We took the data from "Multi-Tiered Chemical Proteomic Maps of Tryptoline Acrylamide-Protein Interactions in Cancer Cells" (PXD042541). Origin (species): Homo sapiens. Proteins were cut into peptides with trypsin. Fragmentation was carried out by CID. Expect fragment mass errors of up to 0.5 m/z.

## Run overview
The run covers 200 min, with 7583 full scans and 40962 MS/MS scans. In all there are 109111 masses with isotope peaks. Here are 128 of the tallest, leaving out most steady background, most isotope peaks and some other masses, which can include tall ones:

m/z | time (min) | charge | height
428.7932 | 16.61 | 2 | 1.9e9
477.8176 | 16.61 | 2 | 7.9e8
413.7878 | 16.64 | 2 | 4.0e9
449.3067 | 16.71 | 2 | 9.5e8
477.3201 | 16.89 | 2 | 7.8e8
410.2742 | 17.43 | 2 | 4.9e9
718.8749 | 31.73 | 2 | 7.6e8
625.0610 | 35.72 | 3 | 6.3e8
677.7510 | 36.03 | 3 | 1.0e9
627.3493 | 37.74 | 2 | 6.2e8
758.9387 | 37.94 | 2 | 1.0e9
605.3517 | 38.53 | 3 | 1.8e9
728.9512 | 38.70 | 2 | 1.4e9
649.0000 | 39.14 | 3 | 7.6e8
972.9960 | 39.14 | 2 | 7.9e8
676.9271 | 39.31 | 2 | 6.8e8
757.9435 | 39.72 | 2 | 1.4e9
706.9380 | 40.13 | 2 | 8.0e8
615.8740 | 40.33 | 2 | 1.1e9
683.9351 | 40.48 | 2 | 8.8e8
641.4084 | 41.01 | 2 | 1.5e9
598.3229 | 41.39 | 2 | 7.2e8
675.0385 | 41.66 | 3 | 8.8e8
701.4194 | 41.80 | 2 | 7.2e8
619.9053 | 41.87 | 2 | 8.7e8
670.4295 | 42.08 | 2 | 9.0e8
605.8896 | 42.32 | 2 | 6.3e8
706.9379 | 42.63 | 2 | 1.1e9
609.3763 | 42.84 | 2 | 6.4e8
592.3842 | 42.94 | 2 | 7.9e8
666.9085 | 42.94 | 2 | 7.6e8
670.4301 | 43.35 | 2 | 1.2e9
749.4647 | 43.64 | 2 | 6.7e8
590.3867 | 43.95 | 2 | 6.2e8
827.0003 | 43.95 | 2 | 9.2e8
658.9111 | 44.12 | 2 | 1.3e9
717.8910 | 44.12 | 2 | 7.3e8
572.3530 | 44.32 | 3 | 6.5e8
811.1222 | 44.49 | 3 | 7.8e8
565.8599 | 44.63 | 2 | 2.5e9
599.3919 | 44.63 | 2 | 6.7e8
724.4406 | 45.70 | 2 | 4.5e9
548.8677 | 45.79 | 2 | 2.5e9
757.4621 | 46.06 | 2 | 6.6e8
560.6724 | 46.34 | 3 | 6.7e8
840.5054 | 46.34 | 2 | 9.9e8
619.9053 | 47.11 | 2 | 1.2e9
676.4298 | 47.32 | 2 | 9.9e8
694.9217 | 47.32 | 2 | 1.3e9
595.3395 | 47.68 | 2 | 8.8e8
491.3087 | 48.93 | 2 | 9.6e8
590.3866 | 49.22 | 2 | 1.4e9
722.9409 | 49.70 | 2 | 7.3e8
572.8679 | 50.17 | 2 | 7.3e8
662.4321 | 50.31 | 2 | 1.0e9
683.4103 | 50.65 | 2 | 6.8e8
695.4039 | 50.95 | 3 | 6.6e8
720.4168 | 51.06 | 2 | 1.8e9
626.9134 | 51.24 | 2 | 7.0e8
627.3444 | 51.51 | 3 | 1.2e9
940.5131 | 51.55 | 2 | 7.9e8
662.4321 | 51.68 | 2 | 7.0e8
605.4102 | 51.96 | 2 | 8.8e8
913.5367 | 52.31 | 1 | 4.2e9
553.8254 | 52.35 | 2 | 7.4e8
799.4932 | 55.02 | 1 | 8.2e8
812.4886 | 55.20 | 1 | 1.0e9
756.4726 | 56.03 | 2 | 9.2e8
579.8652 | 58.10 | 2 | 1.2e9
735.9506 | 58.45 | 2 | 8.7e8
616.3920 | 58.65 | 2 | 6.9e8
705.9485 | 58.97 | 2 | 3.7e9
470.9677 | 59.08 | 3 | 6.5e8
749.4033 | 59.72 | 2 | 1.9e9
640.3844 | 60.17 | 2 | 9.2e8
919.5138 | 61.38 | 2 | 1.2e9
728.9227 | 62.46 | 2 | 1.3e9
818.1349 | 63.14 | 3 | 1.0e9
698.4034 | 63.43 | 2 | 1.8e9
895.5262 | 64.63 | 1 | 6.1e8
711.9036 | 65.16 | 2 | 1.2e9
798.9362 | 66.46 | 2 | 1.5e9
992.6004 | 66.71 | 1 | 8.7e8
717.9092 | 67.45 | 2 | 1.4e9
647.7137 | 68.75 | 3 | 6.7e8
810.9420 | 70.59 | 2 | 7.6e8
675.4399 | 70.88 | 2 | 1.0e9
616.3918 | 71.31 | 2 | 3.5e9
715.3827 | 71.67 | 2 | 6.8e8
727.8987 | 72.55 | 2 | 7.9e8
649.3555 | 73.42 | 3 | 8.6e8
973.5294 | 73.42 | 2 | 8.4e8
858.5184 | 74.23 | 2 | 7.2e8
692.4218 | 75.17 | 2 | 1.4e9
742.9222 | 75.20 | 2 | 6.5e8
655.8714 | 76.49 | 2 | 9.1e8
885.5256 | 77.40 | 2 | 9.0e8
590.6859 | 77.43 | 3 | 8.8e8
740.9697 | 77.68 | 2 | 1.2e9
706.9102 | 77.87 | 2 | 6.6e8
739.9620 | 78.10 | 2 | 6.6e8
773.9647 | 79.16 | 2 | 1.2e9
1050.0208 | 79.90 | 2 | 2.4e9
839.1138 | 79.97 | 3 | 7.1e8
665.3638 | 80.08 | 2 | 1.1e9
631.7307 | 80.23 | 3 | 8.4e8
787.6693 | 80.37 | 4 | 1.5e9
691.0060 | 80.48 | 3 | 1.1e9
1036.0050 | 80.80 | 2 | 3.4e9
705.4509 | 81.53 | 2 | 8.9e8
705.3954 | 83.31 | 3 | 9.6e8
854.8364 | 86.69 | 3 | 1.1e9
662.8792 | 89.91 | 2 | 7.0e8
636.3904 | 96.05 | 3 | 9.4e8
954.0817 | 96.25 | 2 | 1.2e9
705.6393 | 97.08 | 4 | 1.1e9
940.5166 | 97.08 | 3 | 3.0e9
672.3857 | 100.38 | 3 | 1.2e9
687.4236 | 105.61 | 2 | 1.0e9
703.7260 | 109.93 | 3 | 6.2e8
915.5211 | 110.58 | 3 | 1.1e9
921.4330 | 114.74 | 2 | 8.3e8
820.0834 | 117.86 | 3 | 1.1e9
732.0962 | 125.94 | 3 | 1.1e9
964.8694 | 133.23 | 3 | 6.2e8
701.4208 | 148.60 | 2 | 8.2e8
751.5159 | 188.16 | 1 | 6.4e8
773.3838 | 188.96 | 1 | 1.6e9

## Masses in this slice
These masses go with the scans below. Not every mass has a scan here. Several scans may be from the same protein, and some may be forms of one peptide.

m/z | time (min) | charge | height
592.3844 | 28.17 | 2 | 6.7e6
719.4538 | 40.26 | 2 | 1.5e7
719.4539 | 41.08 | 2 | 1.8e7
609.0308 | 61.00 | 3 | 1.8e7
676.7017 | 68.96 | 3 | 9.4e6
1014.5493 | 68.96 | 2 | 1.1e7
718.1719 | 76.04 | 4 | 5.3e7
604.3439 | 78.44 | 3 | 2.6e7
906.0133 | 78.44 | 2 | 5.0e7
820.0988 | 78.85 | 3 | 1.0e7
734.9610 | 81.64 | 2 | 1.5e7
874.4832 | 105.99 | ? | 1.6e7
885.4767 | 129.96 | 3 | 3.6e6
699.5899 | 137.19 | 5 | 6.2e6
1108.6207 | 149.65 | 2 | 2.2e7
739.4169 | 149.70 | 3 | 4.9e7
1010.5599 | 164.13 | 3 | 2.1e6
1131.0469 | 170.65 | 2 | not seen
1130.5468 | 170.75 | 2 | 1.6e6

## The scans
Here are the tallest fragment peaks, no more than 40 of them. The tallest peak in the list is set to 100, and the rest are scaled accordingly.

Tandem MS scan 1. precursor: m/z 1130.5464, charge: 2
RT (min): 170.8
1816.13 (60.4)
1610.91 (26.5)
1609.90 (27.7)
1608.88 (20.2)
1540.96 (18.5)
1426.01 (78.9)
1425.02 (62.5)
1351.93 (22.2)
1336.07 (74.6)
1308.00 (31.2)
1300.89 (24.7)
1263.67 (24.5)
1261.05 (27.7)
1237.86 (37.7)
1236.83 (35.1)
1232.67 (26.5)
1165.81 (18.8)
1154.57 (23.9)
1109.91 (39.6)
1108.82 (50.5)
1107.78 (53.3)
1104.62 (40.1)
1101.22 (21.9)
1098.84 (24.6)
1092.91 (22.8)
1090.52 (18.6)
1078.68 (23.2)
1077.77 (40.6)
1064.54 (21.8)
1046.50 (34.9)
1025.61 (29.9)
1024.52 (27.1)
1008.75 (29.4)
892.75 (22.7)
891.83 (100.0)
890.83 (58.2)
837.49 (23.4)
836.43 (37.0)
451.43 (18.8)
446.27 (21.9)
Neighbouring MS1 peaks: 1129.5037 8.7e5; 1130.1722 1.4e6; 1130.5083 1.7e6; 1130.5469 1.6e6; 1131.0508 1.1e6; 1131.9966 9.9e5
ID: [TMTpro]-AYLQDLVEGMDFQGPGES (90%)
From: Interferon regulatory factor 3 (IRF3, Q14653)
Fragment ions:
446.27,y5
836.43,y8
837.49,y8 isotope
1008.75,b6
1024.52,y10
1107.78,b7
1236.83,b8
1425.02,b10
1608.88,y15

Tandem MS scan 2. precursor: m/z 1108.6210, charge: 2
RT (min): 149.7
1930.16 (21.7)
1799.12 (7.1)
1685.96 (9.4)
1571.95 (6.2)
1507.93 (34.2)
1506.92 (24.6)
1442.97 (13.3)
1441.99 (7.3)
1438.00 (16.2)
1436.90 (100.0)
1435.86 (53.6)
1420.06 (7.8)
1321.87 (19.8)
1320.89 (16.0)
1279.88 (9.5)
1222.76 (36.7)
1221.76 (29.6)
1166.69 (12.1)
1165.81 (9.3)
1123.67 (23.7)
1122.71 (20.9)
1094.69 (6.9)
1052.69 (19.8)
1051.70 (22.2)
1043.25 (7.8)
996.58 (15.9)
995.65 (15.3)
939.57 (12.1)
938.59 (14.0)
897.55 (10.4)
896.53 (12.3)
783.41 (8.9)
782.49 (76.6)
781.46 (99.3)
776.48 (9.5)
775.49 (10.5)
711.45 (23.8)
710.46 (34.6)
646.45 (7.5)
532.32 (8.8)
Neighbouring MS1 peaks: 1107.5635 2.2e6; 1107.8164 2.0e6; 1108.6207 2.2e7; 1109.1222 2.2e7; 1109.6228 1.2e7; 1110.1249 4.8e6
ID: [TMTpro]-NINEYLAVVDAPPLDLR (99%)
From: FAD-dependent oxidoreductase domain-containing protein 1 (FOXRED1, Q96CU9)
Fragment ions:
532.32,b2
646.45,b3
710.46,y6
775.49,b4
781.46,y7
896.53,y8
938.59,b5
995.65,y9
1051.70,b6
1122.71,b7
1165.81,y11
1221.76,b8
1320.89,b9
1435.86,b10
1441.99,y13
1506.92,b11

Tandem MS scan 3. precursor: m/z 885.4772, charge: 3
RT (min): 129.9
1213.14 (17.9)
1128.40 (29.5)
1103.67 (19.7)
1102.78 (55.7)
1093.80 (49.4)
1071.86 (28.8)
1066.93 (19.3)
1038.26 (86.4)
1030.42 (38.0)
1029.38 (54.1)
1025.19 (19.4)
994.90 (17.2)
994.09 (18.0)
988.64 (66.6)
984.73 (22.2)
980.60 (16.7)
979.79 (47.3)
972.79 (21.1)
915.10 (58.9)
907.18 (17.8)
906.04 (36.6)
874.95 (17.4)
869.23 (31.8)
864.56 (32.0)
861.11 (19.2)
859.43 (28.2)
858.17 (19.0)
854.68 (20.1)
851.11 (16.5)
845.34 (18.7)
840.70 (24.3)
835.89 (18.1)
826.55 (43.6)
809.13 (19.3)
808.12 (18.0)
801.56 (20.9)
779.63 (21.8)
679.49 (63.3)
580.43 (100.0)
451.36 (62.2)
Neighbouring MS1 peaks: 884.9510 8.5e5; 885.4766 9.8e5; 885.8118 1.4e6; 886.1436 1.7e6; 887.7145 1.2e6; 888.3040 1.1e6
ID: TQAVLDQSDVYTHVLSAFVEK[TMTpro] (99%)
From: Regulator of MON1-CCZ1 complex (RMC1, Q96DM3)
Fragment ions:
451.36,y1
580.43,y2
679.49,y3
779.63,b14^2+
809.13,y19^3+
826.55,y4
835.89,b15^2+
906.04,b17-H2O^2+ or y13^2+
915.10,b17^2+
984.73,y6
988.64,b18^2+
1038.26,b19^2+
1071.86,y16^2+
1093.80,b20-H2O^2+
1102.78,b20^2+
1128.40,y17^2+
1213.14,y19^2+

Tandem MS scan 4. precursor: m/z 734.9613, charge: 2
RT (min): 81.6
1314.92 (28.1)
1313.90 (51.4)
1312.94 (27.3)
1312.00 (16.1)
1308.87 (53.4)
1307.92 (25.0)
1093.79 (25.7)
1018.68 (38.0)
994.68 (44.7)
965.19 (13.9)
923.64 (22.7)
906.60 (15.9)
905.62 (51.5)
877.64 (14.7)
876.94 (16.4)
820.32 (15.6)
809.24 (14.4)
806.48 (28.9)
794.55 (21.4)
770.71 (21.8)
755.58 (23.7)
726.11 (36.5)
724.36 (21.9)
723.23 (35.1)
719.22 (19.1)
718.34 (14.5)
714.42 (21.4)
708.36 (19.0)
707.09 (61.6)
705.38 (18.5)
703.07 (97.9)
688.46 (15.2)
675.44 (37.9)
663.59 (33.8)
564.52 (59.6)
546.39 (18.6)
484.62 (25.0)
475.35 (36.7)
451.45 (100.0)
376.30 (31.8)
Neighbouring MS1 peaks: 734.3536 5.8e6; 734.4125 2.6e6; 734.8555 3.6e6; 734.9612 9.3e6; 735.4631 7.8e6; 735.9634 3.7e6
ID: [TMTpro]-AVAEMVLK[TMTpro] (99%)
From: FAD-dependent oxidoreductase domain-containing protein 1 (FOXRED1, Q96CU9)
Fragment ions:
376.30,b1
451.45,y1
475.35,b2
546.39,b3
564.52,y2
663.59,y3
675.44,b4
726.11,precursor-H2O^2+
794.55,y4
806.48,b5
877.64,a6
905.62,b6
923.64,y5
994.68,y6
1018.68,b7
1093.79,y7

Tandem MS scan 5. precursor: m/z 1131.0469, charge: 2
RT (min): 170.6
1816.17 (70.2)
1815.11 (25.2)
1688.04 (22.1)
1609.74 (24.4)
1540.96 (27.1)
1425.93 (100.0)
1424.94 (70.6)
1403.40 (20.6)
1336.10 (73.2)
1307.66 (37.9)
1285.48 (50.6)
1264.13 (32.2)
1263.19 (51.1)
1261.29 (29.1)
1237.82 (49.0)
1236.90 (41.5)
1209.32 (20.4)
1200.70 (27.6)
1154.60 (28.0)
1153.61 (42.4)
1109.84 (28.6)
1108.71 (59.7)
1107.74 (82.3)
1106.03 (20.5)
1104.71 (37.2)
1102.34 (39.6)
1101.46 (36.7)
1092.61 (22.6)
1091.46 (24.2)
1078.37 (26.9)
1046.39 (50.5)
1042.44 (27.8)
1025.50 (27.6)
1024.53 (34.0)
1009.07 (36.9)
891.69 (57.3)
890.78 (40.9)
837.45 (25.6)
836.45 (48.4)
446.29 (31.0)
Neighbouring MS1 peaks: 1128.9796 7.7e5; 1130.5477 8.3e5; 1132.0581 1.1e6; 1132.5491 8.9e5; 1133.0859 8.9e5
ID: none found

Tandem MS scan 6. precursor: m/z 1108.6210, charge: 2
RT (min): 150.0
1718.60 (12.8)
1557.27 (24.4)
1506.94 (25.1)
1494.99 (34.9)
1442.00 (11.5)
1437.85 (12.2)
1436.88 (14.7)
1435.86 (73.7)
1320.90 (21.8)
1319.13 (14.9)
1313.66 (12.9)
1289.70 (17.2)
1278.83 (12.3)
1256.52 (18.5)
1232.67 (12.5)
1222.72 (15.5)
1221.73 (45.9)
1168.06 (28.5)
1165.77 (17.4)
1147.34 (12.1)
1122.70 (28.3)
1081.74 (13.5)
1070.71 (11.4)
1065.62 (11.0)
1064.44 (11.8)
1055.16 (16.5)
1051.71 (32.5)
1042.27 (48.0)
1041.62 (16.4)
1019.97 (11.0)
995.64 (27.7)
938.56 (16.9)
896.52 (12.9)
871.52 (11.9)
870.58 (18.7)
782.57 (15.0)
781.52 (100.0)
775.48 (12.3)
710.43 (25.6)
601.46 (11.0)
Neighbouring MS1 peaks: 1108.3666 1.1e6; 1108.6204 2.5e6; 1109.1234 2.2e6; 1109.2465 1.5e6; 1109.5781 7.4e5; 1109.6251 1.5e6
Same precursor as scan 2 and at about the same time. The peaks in common include scan 2's b10, b11, y6, y7, y8, y9, y11 and y13.
ID: [TMTpro]-NINEYLAVVDAPPLDLR (99%)
From: FAD-dependent oxidoreductase domain-containing protein 1 (FOXRED1, Q96CU9)
Fragment ions:
710.43,y6
775.48,b4
781.52,y7
782.57,y7 isotope
896.52,y8
938.56,b5
995.64,y9
1051.71,b6
1122.70,b7
1165.77,y11
1221.73,b8
1222.72,b8 isotope
1278.83,y12
1320.90,b9
1435.86,b10
1436.88,b10 isotope
1442.00,y13
1506.94,b11

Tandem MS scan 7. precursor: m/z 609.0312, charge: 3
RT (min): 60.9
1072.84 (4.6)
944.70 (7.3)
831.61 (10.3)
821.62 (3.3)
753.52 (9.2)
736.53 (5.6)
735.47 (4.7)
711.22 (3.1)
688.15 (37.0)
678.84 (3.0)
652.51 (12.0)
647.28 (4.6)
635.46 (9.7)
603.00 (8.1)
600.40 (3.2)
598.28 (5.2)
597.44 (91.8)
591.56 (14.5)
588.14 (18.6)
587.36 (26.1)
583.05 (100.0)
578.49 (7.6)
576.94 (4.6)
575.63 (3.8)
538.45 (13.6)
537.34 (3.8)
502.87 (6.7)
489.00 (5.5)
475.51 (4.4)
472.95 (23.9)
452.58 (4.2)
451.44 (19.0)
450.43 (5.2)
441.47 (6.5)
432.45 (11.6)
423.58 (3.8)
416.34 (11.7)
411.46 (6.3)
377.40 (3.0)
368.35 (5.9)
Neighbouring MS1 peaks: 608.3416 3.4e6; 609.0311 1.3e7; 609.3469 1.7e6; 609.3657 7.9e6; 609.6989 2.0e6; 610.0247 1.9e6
ID: [TMTpro]-VALQDLQTNSK[TMTpro] (99%)
From: TAF6-like RNA polymerase II p300/CBP-associated factor-associated factor 65 kDa subunit 6L (TAF6L, Q9Y6J9)
Fragment ions:
377.40,y4^2+
416.34,b5^2+
432.45,y5-H2O^2+
441.47,y5^2+
451.44,y1
452.58,y1 isotope
472.95,b6^2+
475.51,b2
489.00,y6-H2O^2+
538.45,y2
578.49,b8-H2O^2+
587.36,b8^2+
635.46,y3-NH3 or b9-H2O^2+
652.51,y3
688.15,b10^2+
735.47,y4-H2O
736.53,y4-NH3
753.52,y4
831.61,b5
944.70,b6
1072.84,b7

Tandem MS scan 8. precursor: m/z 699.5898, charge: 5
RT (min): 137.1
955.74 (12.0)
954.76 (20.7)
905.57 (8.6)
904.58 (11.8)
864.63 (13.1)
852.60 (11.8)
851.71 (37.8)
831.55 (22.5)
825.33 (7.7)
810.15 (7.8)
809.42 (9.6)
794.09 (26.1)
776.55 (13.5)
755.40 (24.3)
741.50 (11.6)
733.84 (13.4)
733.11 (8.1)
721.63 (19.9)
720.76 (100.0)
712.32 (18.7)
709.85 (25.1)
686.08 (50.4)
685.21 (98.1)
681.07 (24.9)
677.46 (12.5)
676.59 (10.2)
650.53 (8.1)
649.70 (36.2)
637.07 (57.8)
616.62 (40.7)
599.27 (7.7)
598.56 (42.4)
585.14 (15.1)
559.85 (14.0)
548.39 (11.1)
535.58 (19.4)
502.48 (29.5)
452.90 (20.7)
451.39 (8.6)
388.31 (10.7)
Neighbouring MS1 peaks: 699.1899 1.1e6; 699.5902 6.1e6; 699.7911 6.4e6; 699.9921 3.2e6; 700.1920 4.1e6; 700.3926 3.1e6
ID: [TMTpro]-TYTAYVDLEK[TMTpro]DFAAEVVHPGDLK[TMTpro] (99%)
From: Tyrosine--tRNA ligase, cytoplasmic (YARS1, P54577)
Fragment ions:
451.39,y1
535.58,y7^2+
585.14,y8^2+
649.70,y9^2+
685.21,y10^2+
720.76,y11^2+
741.50,b4
755.40,y15^3+
794.09,y12^2+
825.33,y17-H2O^3+
851.71,y13^2+
904.58,b5
905.57,b5 isotope
954.76,b11^2+

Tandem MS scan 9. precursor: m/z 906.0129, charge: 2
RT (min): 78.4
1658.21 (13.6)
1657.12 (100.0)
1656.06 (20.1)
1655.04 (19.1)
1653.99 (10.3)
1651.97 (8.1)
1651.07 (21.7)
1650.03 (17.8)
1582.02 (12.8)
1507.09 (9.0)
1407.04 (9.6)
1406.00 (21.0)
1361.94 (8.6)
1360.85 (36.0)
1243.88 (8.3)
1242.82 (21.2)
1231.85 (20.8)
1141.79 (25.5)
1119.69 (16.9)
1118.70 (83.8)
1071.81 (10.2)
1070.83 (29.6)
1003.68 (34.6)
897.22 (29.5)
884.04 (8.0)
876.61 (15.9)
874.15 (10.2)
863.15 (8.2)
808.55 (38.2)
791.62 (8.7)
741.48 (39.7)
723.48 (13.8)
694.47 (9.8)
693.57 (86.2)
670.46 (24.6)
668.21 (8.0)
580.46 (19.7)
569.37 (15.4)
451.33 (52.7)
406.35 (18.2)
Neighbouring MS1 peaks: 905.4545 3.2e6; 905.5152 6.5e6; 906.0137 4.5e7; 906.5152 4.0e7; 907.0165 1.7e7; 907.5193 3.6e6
ID: [TMTpro]-TYTAYVDLEK[TMTpro] (99%)
From: Tyrosine--tRNA ligase, cytoplasmic (YARS1, P54577)
Fragment ions:
406.35,b1
451.33,y1
569.37,b2
580.46,y2
670.46,b3
693.57,y3
694.47,y3 isotope
723.48,b4-H2O
741.48,b4
791.62,y4-NH3
808.55,y4
876.61,a5
897.22,precursor-H2O^2+
1003.68,b6
1070.83,y6
1071.81,y6 isotope
1118.70,b7
1119.69,b7 isotope
1141.79,y7
1231.85,b8
1242.82,y8
1243.88,y8 isotope
1360.85,b9
1361.94,b9 isotope
1406.00,y9
1407.04,y9 isotope

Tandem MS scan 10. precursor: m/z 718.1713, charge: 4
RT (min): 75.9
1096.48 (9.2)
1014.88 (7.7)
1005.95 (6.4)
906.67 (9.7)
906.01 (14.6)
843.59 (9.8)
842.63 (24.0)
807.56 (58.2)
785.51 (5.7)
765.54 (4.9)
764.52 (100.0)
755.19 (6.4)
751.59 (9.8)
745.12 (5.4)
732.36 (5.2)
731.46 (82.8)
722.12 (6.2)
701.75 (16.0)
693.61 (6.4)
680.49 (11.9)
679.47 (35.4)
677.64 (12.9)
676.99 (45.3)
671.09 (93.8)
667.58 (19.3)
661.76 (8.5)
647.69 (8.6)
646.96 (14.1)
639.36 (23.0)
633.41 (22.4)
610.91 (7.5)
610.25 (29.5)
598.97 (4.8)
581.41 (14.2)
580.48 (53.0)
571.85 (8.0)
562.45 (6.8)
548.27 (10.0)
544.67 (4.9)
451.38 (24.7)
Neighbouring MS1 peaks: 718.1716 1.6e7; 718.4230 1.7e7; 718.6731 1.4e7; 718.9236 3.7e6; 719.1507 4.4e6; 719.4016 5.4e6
ID: [TMTpro]-IITVEK[TMTpro]HPDADSLYVEK[TMTpro] (99%)
From: Tyrosine--tRNA ligase, cytoplasmic (YARS1, P54577)
Fragment ions:
451.38,y1
548.27,b9^3+
562.45,y2-H2O
571.85,b10^3+
580.48,y2
581.41,y2 isotope
610.25,b11^3+
639.36,b12^3+
646.96,b6^2+
671.09,y12^3+
676.99,b13^3+
679.47,y3
680.49,y3 isotope
731.46,b4
732.36,b4 isotope
755.19,b8-H2O^2+
807.56,b16^3+
842.63,y4
843.59,y4 isotope
1014.88,b13^2+
1096.48,b14^2+

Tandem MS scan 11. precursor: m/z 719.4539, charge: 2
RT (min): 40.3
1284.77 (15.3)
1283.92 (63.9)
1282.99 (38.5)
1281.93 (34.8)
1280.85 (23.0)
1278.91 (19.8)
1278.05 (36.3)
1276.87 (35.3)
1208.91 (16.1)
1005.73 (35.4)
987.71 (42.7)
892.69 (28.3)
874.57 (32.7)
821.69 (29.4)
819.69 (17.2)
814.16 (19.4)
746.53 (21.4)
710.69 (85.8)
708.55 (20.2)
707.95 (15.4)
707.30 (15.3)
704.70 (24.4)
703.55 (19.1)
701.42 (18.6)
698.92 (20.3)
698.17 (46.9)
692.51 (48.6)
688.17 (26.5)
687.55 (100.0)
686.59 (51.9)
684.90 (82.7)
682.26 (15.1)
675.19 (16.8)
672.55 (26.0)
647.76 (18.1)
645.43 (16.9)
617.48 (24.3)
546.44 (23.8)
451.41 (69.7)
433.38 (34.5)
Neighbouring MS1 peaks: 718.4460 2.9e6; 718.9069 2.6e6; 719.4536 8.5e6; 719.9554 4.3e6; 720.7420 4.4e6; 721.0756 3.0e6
ID: [TMTpro]-QLAEQIK[TMTpro] (99%)
From: Protein sel-1 homolog 3 (SEL1L3, Q68CR1)
Fragment ions:
433.38,b1
451.41,y1
546.44,b2
617.48,b3
692.51,y3
710.69,precursor-H2O^2+
746.53,b4
821.69,y4
874.57,b5
892.69,y5
987.71,b6
1005.73,y6

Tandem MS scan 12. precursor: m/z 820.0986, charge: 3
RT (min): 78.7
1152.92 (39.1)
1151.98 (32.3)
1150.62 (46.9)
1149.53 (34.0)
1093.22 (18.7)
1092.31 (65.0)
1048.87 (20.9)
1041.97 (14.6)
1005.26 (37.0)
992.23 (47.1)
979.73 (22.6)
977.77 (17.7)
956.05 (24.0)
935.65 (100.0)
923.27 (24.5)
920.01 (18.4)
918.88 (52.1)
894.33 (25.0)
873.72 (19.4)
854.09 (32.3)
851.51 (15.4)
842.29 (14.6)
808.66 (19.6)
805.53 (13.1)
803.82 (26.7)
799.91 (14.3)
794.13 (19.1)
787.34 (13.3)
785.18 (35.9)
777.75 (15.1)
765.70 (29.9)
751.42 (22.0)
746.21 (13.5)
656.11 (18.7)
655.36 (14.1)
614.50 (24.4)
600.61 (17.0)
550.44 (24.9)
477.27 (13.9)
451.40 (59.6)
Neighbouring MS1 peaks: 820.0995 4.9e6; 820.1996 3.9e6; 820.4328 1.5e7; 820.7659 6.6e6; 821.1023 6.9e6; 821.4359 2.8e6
ID: [TMTpro]-QGWTTVGDLEGC[Carbamidomethyl]VHYK[TMTpro] (90%)
From: Mitogen-activated protein kinase kinase kinase kinase 4 (MAP4K4, O95819)
Fragment ions:
451.40,y1
614.50,y2
655.36,y8^2+
751.42,y3
923.27,b14^2+
1149.53,b8

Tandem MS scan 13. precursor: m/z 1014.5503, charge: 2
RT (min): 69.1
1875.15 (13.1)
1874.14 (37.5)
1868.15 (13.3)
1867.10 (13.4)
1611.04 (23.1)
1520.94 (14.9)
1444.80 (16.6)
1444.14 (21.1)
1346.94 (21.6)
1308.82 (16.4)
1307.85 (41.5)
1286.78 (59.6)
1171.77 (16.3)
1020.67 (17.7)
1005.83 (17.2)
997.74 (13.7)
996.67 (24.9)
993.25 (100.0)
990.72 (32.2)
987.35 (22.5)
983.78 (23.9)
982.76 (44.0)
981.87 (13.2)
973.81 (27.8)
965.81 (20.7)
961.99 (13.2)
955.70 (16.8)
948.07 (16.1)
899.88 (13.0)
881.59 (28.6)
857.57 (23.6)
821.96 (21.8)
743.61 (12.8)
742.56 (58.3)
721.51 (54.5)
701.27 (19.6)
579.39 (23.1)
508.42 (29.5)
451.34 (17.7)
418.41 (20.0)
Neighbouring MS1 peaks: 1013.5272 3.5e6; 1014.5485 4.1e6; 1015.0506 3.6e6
ID: [TMTpro]-LTSDSTVYDYAGK[TMTpro] (99%)
From: Cytochrome c oxidase subunit 7A2-like, mitochondrial (COX7A2L, O14548)
Fragment ions:
418.41,b1
451.34,y1
508.42,y2
579.39,y3
721.51,b4
742.56,y4
743.61,y4 isotope
857.57,y5
881.59,a6
990.72,b7-H2O
1005.83,precursor-H2O^2+
1020.67,y6
1171.77,b8
1286.78,b9
1307.85,y9
1308.82,y9 isotope
1520.94,b11
1611.04,y12

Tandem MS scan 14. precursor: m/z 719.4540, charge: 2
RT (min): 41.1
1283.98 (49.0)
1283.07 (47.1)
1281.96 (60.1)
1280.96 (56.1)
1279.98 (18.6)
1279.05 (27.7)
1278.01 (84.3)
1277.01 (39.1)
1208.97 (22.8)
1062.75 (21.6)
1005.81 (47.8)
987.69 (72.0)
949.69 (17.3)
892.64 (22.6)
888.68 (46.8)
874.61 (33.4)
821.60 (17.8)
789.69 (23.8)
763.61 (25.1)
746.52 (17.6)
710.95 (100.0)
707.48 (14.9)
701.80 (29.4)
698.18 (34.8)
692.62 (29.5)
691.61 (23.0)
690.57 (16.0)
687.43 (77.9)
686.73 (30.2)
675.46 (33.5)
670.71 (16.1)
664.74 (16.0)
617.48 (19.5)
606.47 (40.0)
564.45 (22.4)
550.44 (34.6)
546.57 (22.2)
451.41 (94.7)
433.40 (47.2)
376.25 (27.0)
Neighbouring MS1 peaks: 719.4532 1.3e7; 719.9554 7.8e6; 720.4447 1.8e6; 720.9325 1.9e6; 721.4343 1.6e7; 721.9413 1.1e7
The same precursor as scan 11. Recurring here: scan 11's b4, b5, b6, y1, y3, y4, y5 and y6.
ID: [TMTpro]-QLAEQIK[TMTpro] (55%); or [TMTpro]-ALQEQLK[TMTpro] (20%); or [TMTpro]-QIENVVK[TMTpro] (15%)
The fragments do not clearly separate these candidates.
From: Protein sel-1 homolog 3 (SEL1L3, Q68CR1), if the peptide is right
Fragment ions for the leading candidate:
433.40,b1
451.41,y1
546.57,b2 or y2-H2O
564.45,y2
617.48,b3
692.62,y3
746.52,b4
821.60,y4
874.61,b5
892.64,y5
987.69,b6
1005.81,y6

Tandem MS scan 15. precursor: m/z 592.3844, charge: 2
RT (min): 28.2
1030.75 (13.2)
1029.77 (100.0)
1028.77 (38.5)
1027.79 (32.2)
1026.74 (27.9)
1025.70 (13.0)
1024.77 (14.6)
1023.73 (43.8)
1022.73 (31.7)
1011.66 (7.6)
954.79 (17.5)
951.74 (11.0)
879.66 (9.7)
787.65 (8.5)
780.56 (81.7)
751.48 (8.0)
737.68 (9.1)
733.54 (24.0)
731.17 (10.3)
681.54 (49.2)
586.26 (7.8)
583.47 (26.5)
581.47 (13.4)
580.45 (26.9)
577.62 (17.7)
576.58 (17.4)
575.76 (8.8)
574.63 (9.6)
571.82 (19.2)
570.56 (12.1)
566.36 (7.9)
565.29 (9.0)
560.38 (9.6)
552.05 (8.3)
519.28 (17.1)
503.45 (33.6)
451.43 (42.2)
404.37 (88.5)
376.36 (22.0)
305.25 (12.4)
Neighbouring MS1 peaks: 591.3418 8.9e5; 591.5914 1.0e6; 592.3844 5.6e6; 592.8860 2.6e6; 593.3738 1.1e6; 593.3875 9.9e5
ID: unidentified

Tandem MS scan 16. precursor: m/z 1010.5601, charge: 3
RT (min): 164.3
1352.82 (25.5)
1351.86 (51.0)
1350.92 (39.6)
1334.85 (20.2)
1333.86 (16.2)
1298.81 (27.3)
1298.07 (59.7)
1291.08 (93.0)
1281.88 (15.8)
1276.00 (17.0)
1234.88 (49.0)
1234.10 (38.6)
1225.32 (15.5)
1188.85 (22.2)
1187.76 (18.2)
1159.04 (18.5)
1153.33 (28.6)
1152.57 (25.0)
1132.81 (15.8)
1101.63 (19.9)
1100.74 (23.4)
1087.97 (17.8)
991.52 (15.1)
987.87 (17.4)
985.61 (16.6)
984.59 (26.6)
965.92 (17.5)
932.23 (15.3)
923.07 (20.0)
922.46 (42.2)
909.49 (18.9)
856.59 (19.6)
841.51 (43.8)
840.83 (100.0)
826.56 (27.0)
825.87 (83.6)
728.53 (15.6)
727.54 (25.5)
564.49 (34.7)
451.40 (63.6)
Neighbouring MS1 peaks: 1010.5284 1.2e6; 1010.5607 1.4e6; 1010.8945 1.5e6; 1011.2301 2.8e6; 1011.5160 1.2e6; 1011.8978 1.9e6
ID: QVEHPLLSGLLYPGLQALDEEYLK[TMTpro] (90%)
From: Tyrosine--tRNA ligase, cytoplasmic (YARS1, P54577)
Fragment ions:
451.40,y1
564.49,y2
727.54,y3
728.53,y3 isotope
840.83,y12^2+
856.59,y4
909.49,b17^2+
922.46,y13^2+
965.92,b18^2+
985.61,y5
1087.97,b20^2+
1100.74,y6
1101.63,y6 isotope
1152.57,b21^2+
1187.76,b11
1234.10,b22^2+
1350.92,b12

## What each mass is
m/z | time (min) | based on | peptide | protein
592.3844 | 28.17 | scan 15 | unassigned | -
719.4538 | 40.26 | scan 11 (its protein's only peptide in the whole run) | [TMTpro]-QLAEQIK[TMTpro] | SEL1L3 (rests on one peptide)
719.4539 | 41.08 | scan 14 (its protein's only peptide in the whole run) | [TMTpro]-QLAEQIK[TMTpro] (uncertain) | SEL1L3, if the peptide is right (rests on one peptide)
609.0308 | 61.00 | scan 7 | [TMTpro]-VALQDLQTNSK[TMTpro] | TAF6L
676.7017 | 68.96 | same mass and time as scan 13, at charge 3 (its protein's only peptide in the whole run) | [TMTpro]-LTSDSTVYDYAGK[TMTpro] | COX7A2L (rests on one peptide)
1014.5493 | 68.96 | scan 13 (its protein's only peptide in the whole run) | [TMTpro]-LTSDSTVYDYAGK[TMTpro] | COX7A2L (rests on one peptide)
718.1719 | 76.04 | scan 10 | [TMTpro]-IITVEK[TMTpro]HPDADSLYVEK[TMTpro] | YARS1
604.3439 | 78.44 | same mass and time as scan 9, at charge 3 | [TMTpro]-TYTAYVDLEK[TMTpro] | YARS1
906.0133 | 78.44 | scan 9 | [TMTpro]-TYTAYVDLEK[TMTpro] | YARS1
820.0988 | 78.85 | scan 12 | [TMTpro]-QGWTTVGDLEGC[Carbamidomethyl]VHYK[TMTpro] | MAP4K4
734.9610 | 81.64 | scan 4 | [TMTpro]-AVAEMVLK[TMTpro] | FOXRED1
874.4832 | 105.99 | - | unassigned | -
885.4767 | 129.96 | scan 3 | TQAVLDQSDVYTHVLSAFVEK[TMTpro] | RMC1
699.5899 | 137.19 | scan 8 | [TMTpro]-TYTAYVDLEK[TMTpro]DFAAEVVHPGDLK[TMTpro] | YARS1
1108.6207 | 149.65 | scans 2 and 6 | [TMTpro]-NINEYLAVVDAPPLDLR | FOXRED1
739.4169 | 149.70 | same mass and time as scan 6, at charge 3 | [TMTpro]-NINEYLAVVDAPPLDLR | FOXRED1
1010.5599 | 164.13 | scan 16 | QVEHPLLSGLLYPGLQALDEEYLK[TMTpro] | YARS1
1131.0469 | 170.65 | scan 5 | unassigned | -
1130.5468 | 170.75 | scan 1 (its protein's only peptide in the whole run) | [TMTpro]-AYLQDLVEGMDFQGPGES | IRF3 (rests on one peptide)

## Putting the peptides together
- Scans 2, 4 and 6: 2 peptides of FAD-dependent oxidoreductase domain-containing protein 1 (FOXRED1, Q96CU9). These scans cover residues 137-153 and 451-458 of its 486 residues.
- Scans 8, 9, 10 and 16: 4 peptides of Tyrosine--tRNA ligase, cytoplasmic (YARS1, P54577). These scans cover residues 155-178, 288-310 and 375-391 of its 528 residues.